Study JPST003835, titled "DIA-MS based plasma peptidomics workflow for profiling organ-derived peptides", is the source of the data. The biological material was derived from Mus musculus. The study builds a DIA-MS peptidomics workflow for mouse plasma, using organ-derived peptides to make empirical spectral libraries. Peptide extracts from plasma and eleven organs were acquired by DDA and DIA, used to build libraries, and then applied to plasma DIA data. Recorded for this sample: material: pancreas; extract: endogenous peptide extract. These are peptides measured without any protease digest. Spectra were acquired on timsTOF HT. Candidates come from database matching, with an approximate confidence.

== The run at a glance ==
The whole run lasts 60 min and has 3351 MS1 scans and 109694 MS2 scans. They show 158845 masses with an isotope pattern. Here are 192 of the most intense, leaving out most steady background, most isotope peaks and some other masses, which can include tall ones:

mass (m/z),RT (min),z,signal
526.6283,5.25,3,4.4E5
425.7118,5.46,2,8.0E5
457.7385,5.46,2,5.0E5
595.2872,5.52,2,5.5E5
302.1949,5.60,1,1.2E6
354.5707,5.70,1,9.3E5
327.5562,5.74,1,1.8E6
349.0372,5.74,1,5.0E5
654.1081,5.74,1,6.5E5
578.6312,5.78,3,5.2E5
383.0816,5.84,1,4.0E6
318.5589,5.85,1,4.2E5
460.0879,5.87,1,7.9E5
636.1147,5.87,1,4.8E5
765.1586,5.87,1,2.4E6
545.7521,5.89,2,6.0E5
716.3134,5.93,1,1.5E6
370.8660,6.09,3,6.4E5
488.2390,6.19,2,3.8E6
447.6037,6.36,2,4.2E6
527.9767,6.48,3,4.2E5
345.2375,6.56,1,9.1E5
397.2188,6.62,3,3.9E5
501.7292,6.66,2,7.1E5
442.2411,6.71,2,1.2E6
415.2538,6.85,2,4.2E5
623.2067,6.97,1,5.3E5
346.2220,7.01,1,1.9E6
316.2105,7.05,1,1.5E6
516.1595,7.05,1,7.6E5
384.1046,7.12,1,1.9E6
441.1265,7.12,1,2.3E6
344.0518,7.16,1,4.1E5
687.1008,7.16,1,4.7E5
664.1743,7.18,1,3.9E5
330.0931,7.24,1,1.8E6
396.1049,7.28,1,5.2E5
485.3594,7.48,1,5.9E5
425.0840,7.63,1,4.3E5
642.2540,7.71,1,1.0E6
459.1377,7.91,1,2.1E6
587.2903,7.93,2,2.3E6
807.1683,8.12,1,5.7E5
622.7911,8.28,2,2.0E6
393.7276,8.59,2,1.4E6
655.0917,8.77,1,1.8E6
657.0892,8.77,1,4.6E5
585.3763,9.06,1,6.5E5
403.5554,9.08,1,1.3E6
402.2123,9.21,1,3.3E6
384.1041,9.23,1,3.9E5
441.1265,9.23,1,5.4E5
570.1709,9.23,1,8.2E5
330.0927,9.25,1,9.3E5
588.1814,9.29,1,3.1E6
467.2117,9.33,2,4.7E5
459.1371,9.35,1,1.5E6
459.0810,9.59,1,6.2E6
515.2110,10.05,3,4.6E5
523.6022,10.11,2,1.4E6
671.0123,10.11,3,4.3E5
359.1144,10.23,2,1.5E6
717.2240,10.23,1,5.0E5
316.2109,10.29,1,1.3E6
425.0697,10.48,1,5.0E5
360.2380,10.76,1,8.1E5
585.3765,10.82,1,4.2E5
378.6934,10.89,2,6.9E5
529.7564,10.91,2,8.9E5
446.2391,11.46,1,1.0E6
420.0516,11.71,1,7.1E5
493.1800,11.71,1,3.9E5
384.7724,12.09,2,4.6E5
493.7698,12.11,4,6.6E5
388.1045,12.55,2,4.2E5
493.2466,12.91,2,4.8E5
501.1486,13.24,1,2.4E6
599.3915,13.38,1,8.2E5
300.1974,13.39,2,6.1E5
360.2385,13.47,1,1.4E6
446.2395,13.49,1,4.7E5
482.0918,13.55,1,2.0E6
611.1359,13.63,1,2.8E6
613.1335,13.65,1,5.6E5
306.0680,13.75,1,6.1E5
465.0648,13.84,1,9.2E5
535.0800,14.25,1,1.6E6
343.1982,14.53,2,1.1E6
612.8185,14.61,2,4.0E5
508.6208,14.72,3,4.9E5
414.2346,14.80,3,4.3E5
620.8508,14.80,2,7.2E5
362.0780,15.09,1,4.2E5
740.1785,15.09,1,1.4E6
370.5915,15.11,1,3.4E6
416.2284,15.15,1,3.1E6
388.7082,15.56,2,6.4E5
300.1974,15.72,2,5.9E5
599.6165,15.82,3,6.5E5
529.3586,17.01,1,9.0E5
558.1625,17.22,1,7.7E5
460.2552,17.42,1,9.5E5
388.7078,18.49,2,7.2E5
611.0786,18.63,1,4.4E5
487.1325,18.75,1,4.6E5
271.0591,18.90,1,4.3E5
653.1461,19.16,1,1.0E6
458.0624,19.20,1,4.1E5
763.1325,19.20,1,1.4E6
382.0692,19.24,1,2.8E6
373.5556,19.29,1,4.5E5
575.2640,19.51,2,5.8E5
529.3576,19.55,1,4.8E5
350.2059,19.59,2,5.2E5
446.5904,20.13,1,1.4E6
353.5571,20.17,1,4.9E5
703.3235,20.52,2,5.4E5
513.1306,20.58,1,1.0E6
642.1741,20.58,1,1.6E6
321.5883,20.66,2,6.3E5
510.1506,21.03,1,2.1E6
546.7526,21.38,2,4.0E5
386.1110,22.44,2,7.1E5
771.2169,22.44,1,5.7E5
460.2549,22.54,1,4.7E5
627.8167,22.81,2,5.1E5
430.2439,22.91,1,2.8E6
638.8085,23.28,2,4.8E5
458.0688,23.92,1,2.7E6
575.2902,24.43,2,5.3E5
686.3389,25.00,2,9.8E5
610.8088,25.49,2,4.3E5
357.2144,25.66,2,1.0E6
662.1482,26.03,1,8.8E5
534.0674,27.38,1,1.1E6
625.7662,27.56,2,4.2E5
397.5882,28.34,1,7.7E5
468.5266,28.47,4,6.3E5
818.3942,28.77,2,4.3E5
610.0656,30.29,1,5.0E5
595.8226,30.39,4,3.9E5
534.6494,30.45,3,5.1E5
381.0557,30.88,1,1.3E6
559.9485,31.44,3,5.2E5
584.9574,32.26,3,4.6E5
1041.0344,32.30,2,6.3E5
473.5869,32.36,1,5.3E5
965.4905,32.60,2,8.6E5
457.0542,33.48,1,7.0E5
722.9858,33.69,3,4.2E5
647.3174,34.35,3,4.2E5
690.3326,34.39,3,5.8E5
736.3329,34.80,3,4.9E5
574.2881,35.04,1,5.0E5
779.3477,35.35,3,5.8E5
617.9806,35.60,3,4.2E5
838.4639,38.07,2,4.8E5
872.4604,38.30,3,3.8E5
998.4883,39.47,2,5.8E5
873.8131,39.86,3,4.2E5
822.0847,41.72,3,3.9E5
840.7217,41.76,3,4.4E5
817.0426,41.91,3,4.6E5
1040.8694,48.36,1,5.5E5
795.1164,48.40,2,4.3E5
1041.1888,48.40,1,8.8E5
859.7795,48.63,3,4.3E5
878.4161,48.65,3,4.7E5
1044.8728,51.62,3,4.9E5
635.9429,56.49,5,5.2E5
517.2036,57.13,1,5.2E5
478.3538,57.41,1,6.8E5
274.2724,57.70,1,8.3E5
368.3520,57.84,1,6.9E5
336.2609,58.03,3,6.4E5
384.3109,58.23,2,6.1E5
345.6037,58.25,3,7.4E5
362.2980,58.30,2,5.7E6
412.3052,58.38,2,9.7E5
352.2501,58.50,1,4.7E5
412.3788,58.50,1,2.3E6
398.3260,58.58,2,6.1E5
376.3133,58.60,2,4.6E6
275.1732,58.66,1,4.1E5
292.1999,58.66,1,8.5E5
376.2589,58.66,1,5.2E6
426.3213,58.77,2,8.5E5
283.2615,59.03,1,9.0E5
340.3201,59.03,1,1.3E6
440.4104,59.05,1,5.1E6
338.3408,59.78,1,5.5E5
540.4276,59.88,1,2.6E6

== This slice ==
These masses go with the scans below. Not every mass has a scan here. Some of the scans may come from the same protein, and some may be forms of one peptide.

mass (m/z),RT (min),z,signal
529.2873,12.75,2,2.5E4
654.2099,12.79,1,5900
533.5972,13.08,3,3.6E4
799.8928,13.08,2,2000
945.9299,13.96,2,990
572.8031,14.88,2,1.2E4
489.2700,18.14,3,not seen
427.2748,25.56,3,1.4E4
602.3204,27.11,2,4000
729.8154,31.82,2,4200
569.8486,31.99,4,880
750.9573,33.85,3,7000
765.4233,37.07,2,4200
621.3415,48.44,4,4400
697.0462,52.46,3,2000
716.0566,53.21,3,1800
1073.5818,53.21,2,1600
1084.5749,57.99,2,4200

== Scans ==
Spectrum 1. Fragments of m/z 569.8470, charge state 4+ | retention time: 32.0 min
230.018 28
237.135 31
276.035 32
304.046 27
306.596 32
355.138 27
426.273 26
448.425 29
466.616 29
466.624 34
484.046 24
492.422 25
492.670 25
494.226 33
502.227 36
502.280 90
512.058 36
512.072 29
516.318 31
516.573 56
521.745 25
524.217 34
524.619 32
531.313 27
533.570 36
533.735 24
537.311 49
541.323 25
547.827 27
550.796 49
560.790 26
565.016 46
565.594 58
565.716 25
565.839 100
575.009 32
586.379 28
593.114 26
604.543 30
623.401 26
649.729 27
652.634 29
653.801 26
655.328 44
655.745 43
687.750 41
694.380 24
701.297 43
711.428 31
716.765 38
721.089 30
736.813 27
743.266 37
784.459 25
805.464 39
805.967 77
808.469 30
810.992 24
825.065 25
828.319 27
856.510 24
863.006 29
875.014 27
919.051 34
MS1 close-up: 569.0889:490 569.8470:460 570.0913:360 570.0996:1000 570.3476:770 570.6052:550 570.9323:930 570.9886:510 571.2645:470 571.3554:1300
Proposed sequence: KSPKILPDILRKIGNTPMVR (90%)
Identified fragments: 502.280 = y4, 466.616 = y12+++, 805.464 = y14++, 537.311 = y14+++, 575.009 = y15+++, 687.750 = y18+++, 716.765 = y19+++, 565.594 = parent-NH3++++, 565.839 = parent-NH3++++ iso1

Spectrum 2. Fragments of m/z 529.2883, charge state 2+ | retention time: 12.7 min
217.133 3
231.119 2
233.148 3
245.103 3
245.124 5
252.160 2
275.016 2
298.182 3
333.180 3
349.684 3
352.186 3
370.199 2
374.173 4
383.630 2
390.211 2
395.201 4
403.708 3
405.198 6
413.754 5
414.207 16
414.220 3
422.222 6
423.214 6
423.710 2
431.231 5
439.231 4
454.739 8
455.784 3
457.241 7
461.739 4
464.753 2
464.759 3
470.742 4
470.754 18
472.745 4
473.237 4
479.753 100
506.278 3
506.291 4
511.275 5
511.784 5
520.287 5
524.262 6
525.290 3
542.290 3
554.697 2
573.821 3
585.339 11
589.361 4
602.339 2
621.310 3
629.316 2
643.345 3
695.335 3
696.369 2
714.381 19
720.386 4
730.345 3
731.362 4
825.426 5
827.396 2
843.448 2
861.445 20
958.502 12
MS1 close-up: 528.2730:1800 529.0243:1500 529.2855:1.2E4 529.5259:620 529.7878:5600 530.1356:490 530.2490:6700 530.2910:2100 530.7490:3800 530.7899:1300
Proposed sequence: VPFEKHSTL (99%)
Identified fragments: 233.148 = y2, 457.241 = y4, 585.339 = y5, 714.381 = y6, 861.445 = y7, 431.231 = y7++, 958.502 = y8, 479.753 = y8++, 473.237 = b4, 825.426 = b7, 439.231 = y4-H2O, 696.369 = y6-H2O, 843.448 = y7-H2O, 422.222 = y7-H2O++, 470.754 = y8-H2O++, 720.386 = b6-H2O, 454.739 = b8-H2O++, 520.287 = parent-H2O++, 374.173 = internal PFE, 395.201 = internal EKH

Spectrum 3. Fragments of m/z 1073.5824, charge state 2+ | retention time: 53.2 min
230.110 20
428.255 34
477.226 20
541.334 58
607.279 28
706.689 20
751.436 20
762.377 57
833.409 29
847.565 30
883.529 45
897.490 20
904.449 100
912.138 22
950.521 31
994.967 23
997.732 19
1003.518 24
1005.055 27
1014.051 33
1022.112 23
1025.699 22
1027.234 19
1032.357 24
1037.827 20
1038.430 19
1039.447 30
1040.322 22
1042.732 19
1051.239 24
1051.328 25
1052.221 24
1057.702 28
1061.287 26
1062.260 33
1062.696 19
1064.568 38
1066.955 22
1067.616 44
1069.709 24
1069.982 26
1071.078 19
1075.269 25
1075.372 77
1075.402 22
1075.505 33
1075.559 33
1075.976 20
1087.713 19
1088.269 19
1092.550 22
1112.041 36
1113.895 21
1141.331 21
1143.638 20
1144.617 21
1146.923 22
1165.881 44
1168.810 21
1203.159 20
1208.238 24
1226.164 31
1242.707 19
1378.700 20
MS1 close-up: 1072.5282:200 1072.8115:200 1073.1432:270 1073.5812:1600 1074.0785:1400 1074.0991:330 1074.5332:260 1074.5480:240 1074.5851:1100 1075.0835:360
Proposed sequence: GVVTAIDLLNFVAAREQTQT (90%)
Identified fragments: 477.226 = y4, 762.377 = y6, 833.409 = y7, 904.449 = y8, 1003.518 = y9, 428.255 = b5, 541.334 = b6, 1143.638 = b11, 1242.707 = b12, 1014.051 = b19++, 230.110 = y2-H2O, 751.436 = b8-H2O, 1005.055 = b19-H2O++, 1064.568 = parent-H2O++

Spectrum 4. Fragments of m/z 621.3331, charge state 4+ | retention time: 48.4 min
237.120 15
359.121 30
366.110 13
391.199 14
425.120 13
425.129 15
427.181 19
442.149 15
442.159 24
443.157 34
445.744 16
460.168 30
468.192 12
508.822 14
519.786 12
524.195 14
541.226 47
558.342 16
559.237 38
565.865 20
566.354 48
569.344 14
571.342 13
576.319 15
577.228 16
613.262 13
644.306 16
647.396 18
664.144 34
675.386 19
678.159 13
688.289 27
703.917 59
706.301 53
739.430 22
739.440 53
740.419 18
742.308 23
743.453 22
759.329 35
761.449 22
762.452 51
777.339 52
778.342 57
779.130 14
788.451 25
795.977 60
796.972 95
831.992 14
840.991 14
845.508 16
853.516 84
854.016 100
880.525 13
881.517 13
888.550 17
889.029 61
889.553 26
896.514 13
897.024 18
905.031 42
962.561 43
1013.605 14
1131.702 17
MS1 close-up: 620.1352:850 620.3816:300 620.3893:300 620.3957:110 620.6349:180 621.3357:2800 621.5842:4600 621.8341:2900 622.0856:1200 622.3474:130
Proposed sequence: DQDTVFALANYILFKGKWKQP (90%)
Identified fragments: 889.029 = y15++, 962.561 = y16++, 359.121 = b3, 460.168 = b4, 559.237 = b5, 706.301 = b6, 777.339 = b7, 788.451 = y13-NH3++, 442.159 = b4-H2O, 541.226 = b5-H2O, 688.289 = b6-H2O, 759.329 = b7-H2O, 391.199 = internal NYI

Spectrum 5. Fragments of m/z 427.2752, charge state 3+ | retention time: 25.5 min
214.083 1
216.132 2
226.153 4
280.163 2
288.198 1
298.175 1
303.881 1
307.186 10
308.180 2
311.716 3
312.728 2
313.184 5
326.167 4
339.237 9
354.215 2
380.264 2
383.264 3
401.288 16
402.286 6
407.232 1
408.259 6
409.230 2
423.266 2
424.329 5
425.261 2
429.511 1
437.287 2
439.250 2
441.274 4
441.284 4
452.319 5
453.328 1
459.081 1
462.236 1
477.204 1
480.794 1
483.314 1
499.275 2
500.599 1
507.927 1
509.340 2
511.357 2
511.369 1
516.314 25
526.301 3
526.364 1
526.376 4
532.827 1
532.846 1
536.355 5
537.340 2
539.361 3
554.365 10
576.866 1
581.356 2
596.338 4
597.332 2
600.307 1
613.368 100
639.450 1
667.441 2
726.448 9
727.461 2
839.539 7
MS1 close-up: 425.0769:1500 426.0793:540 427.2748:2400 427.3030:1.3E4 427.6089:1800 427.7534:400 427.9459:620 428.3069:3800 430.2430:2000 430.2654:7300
Proposed sequence: KSPKILPDILR (99%)
Identified fragments: 288.198 = y2, 401.288 = y3, 516.314 = y4, 613.368 = y5, 307.186 = y5++, 726.448 = y6, 839.539 = y7, 532.846 = y9++, 216.132 = b2, 313.184 = b3, 441.284 = b4, 554.365 = b5, 667.441 = b6, 596.338 = y5-NH3, 423.266 = b4-H2O, 536.355 = b5-H2O, 537.340 = b5-NH3, 639.450 = a6, 226.153 = internal PK, 339.237 = internal PKI, 452.319 = internal PKIL

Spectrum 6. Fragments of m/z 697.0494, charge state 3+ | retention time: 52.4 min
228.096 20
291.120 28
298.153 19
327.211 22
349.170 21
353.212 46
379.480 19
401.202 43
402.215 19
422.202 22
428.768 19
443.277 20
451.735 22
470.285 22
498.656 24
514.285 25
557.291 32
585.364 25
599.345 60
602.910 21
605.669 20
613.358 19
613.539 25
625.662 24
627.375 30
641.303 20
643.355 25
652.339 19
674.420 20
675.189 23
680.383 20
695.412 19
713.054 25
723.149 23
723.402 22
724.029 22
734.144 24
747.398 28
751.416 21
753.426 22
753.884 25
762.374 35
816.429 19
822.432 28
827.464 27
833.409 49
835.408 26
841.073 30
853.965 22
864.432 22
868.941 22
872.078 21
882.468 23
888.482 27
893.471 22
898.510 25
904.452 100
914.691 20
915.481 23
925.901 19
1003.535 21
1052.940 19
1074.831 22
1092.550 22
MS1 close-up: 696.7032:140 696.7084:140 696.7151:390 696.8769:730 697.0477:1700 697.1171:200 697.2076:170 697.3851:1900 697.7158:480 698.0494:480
Compared with scan 3, the neutral mass is about 57.02 Da lighter. The peaks in common include that scan's y6, y7, y8 and y9.
Proposed sequence: VVTAIDLLNFVAAREQTQT (90%)
Identified fragments: 349.170 = y3, 762.374 = y6, 833.409 = y7, 904.452 = y8, 1003.535 = y9, 599.345 = b6, 353.212 = b4-H2O, 401.202 = internal TAID

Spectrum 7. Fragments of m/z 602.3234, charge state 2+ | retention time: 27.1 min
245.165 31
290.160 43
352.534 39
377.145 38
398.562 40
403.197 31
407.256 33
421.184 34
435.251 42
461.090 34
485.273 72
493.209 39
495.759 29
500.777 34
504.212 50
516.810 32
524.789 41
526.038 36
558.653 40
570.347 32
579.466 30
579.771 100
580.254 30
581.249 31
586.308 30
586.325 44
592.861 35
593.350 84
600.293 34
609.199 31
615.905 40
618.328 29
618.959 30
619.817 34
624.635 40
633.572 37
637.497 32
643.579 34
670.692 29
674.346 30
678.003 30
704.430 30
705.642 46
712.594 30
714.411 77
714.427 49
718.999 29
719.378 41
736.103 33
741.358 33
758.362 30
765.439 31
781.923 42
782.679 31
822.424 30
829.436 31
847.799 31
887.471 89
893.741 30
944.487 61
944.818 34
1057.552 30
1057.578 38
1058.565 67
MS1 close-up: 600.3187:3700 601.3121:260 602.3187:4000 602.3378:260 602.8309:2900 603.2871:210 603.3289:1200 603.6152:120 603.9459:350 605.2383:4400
Proposed sequence: GFGDLKTPAGLQ (99%)
Identified fragments: 485.273 = y5, 586.325 = y6, 714.411 = y7, 377.145 = b4, 618.328 = b6, 719.378 = b7, 887.471 = b9, 944.487 = b10, 1057.578 = b11

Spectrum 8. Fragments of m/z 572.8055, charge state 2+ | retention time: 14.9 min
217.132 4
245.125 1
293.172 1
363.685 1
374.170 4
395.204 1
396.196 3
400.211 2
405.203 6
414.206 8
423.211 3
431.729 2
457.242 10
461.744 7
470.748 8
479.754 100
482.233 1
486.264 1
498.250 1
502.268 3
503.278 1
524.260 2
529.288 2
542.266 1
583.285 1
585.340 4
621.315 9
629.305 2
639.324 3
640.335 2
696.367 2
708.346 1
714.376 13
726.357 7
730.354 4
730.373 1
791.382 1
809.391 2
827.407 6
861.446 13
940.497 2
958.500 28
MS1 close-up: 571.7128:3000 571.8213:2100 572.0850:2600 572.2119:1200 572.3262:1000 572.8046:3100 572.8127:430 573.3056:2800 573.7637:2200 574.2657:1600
Compared with scan 2, this peptide measures about 87.03 Da heavier. The peaks in common include that scan's y4, y5, y6, y7, y8 and y8++.
Proposed sequence: SVPFEKHSTL (99%)
Identified fragments: 457.242 = y4, 585.340 = y5, 293.172 = y5++, 714.376 = y6, 861.446 = y7, 958.500 = y8, 479.754 = y8++, 529.288 = y9++, 696.367 = y6-H2O, 940.497 = y8-H2O, 470.748 = y8-H2O++, 542.266 = b5-H2O, 498.250 = b9-H2O++, 374.170 = internal PFE, 395.204 = internal EKH, 482.233 = internal EKHS, 502.268 = internal PFEK, 639.324 = internal PFEKH, 726.357 = internal PFEKHS

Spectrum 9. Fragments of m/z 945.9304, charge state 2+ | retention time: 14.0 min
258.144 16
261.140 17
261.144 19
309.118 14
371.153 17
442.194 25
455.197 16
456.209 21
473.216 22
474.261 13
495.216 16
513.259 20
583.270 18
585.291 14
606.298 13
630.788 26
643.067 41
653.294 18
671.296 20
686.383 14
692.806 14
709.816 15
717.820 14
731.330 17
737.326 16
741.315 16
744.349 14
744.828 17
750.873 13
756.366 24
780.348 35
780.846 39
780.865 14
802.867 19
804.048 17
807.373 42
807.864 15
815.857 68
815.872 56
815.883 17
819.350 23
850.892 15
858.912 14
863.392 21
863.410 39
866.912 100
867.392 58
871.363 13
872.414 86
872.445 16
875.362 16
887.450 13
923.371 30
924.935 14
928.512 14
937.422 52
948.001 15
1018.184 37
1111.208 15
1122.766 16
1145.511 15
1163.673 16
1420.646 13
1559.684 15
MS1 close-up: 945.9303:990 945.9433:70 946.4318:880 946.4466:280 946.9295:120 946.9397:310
Proposed sequence: GTPDTGAASEEKGDTAAALE (90%)
Identified fragments: 261.144 = y2, 474.261 = y5, 866.912 = y18++, 371.153 = b4, 671.296 = b8, 744.828 = b16++, 1559.684 = b17, 780.348 = b17++, 815.857 = b18++, 872.414 = b19++, 653.294 = b8-H2O, 863.392 = b19-H2O++, 937.422 = parent-NH3++, 442.194 = internal PDTGA, 780.846 = b17++ iso1

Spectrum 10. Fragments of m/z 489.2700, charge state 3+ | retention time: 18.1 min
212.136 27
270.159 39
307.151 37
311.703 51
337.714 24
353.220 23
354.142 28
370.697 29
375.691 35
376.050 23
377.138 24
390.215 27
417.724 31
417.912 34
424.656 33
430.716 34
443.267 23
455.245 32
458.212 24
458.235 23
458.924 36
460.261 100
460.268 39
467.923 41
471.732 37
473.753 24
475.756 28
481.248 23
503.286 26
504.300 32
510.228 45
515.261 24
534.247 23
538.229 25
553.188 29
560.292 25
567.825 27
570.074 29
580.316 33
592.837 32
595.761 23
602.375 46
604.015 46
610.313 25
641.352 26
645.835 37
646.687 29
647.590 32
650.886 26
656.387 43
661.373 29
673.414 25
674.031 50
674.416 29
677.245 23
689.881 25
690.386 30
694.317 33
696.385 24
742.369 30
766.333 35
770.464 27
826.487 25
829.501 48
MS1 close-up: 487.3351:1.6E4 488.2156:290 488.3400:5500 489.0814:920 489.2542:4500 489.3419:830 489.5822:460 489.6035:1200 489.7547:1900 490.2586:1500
Proposed sequence: SPESHVGVAWRLK (90%)
Identified fragments: 602.375 = y4, 673.414 = y5, 829.501 = y7, 641.352 = y11++, 689.881 = y12++, 538.229 = b5, 694.317 = b7, 656.387 = y5-NH3, 567.825 = y10-H2O++, 510.228 = a5, 690.386 = y12++ iso1

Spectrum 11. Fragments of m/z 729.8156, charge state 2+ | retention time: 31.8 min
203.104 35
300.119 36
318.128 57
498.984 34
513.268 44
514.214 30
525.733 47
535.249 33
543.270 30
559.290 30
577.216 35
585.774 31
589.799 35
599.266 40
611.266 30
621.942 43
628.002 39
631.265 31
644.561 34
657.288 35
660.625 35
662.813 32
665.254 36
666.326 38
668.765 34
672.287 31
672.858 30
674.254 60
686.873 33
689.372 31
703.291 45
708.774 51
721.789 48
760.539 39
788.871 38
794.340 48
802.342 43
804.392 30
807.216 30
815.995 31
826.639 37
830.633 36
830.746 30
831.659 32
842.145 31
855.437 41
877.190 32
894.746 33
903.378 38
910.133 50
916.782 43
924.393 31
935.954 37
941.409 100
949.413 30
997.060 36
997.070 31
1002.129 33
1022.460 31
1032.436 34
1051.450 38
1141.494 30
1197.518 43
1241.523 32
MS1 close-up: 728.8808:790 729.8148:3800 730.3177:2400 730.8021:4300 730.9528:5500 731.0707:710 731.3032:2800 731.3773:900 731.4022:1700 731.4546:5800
Proposed sequence: TTDAEFHTFFNE (99%)
Identified fragments: 657.288 = y5, 794.340 = y6, 941.409 = y7, 1141.494 = y9, 203.104 = b2, 318.128 = b3, 802.342 = b7, 903.378 = b8, 525.733 = b9++, 1197.518 = b10, 599.266 = b10++, 924.393 = y7-NH3, 300.119 = b3-H2O, 1032.436 = b9-H2O

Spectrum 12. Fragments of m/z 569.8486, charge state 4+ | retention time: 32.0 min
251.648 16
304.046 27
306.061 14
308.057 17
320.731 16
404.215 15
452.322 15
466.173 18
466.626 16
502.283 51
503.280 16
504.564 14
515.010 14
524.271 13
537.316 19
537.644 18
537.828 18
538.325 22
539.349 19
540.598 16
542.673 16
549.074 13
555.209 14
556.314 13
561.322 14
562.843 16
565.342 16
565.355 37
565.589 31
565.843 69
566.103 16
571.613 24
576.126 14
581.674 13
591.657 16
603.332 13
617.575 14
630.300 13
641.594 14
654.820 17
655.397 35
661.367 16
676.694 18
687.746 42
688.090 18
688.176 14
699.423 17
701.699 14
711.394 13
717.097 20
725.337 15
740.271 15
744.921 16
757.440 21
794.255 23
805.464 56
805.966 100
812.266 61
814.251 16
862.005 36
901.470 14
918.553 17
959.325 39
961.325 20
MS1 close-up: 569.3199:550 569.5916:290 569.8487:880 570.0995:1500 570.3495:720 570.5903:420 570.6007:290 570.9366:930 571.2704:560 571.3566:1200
The same precursor as scan 1 and at about the same time. The peaks in common include scan 1's y4, y12+++, y14++, y14+++ and y18+++.
Proposed sequence: KSPKILPDILRKIGNTPMVR (90%)
Identified fragments: 502.283 = y4, 251.648 = y4++, 603.332 = y5, 699.423 = y12++, 466.626 = y12+++, 805.464 = y14++, 537.316 = y14+++, 862.005 = y15++, 918.553 = y16++, 655.397 = y17+++, 687.746 = y18+++, 537.828 = y19++++, 565.342 = parent-H2O++++, 565.589 = parent-NH3++++, 452.322 = internal PKIL, 565.843 = parent-NH3++++ iso1, 805.966 = y14++ iso1

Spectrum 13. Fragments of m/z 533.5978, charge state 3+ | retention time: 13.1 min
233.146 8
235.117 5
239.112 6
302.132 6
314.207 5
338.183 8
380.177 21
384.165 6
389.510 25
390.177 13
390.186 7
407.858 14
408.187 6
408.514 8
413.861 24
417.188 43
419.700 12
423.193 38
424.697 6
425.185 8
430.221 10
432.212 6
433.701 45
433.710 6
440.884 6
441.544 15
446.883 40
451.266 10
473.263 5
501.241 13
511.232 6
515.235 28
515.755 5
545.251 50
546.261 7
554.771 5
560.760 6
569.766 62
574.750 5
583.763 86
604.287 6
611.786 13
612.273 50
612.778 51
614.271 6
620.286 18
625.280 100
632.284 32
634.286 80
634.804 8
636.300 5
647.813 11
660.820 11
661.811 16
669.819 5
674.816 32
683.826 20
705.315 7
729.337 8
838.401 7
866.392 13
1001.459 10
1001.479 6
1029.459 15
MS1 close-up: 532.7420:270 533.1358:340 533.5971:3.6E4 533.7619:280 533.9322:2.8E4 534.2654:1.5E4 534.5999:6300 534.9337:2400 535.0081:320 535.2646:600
Proposed sequence: RAMADSPHYHTVLT (99%)
Identified fragments: 430.221 = b4, 545.251 = b5, 632.284 = b6, 729.337 = b7, 866.392 = b8, 433.701 = b8++, 1029.459 = b9, 515.235 = b9++, 583.763 = b10++, 634.286 = b11++, 683.826 = b12++, 314.207 = y3-H2O, 614.271 = b6-H2O, 424.697 = b8-H2O++, 425.185 = b8-NH3++, 625.280 = b11-H2O++, 674.816 = b12-H2O++, 604.287 = a6, 838.401 = a8, 1001.459 = a9, 235.117 = internal PH, 338.183 = internal HTV, 451.266 = internal HTVL

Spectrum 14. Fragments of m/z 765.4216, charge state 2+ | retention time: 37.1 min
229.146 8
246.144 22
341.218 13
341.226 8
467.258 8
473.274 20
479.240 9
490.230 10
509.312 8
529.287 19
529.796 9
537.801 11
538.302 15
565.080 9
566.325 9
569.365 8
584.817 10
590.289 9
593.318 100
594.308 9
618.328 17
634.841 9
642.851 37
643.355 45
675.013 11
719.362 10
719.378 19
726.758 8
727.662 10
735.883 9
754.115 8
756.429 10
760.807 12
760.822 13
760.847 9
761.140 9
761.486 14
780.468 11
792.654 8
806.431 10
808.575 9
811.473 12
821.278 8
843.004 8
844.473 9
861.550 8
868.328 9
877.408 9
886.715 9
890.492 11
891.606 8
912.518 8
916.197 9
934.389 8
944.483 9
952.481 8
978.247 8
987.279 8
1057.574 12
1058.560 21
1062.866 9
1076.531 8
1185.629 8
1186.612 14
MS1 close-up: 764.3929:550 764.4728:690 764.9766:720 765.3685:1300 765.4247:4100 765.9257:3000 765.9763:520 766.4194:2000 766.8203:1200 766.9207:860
Relative to scan 7, the neutral mass is about 326.20 Da heavier. The peaks in common include scan 7's b6, b7, b10 and b11. Moved by the same mass: scan 7's y5 to 811.473 (y8 here), y6 to 912.518 (y9 here).
Proposed sequence: GFGDLKTPAGLQVLN (99%)
Identified fragments: 246.144 = y2, 473.274 = y4, 811.473 = y8, 912.518 = y9, 490.230 = b5, 618.328 = b6, 719.378 = b7, 944.483 = b10, 1057.574 = b11, 529.287 = b11++, 1185.629 = b12, 593.318 = b12++, 642.851 = b13++, 756.429 = parent-H2O++, 341.218 = internal LQV, 643.355 = b13++ iso1

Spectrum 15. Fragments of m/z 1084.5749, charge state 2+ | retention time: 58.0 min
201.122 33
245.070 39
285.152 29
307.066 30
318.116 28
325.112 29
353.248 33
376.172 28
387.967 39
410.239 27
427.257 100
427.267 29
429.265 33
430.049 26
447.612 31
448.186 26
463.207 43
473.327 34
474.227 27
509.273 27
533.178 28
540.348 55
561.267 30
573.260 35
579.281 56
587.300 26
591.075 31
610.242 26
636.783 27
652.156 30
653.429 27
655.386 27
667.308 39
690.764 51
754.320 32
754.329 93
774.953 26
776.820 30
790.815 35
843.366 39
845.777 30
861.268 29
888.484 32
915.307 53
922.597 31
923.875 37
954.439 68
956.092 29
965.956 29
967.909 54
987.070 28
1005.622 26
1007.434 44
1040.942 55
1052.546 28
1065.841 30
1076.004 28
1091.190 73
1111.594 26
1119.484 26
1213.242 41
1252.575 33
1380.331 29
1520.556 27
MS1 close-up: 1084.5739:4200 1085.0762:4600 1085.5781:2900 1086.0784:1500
Proposed sequence: DLVVLLFETALLSSGFSLED (90%)
Identified fragments: 376.172 = y3, 463.207 = y4, 667.308 = y6, 754.329 = y7, 954.439 = y9, 427.257 = b4, 540.348 = b5, 653.429 = b6, 201.122 = a2

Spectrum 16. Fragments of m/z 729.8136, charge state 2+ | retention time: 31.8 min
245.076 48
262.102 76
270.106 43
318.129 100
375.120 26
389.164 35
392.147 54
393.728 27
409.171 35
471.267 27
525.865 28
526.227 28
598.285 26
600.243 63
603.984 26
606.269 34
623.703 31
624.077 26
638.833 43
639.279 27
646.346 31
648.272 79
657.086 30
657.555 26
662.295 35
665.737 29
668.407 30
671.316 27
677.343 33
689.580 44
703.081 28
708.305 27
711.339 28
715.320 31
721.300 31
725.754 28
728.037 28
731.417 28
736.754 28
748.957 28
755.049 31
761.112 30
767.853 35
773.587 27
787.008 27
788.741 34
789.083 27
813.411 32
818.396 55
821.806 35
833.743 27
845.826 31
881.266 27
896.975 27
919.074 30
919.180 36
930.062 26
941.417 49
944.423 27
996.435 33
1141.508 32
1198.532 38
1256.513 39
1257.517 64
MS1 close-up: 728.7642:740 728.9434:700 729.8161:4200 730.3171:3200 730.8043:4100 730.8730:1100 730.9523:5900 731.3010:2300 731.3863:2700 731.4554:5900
The same precursor as scan 11 and at about the same time. Recurring here: that scan's b3, y7 and y9.
Proposed sequence: TTDAEFHTFFNE (99%)
Identified fragments: 262.102 = y2, 409.171 = y3, 941.417 = y7, 1141.508 = y9, 1256.513 = y10, 318.129 = b3, 389.164 = b4, 245.076 = y2-NH3, 392.147 = y3-NH3, 639.279 = y5-H2O, 721.300 = parent-NH3++

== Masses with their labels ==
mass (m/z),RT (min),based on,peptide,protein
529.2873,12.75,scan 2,VPFEKHSTL,Pgls
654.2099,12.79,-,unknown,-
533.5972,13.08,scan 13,RAMADSPHYHTVLT,Cbs
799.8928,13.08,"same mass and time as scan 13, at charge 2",RAMADSPHYHTVLT,Cbs
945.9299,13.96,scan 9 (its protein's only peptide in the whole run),GTPDTGAASEEKGDTAAALE,Eif5b (rests on one peptide)
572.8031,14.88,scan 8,SVPFEKHSTL,Pgls
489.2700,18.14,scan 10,SPESHVGVAWRLK,Cbs
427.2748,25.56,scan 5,KSPKILPDILR,Cbs
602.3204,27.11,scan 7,GFGDLKTPAGLQ,Eef1b
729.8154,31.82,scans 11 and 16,TTDAEFHTFFNE,F2
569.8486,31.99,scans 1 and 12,KSPKILPDILRKIGNTPMVR,Cbs
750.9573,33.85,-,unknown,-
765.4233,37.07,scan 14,GFGDLKTPAGLQVLN,Eef1b
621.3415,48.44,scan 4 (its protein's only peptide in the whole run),DQDTVFALANYILFKGKWKQP,Serpina1d (rests on one peptide)
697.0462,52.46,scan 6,VVTAIDLLNFVAAREQTQT,Cbs
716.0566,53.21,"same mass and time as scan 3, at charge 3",GVVTAIDLLNFVAAREQTQT,Cbs
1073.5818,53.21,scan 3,GVVTAIDLLNFVAAREQTQT,Cbs
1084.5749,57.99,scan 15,DLVVLLFETALLSSGFSLED,Hsp90ab1

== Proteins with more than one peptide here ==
- Scans 1, 3, 5, 6, 10, 12 and 13: 6 peptides of Cystathionine beta-synthase (Cbs, Q91WT9). These scans cover residues 55-88, 196-208 and 542-561 of its 561 residues.
- Scans 2 and 8: 2 peptides of 6-phosphogluconolactonase (Pgls, Q9CQ60). These scans cover residues 248-257 of its 257 residues.
- Scans 7 and 14: 2 peptides of Elongation factor 1-beta (Eef1b, O70251). These scans cover residues 2-16 of its 225 residues.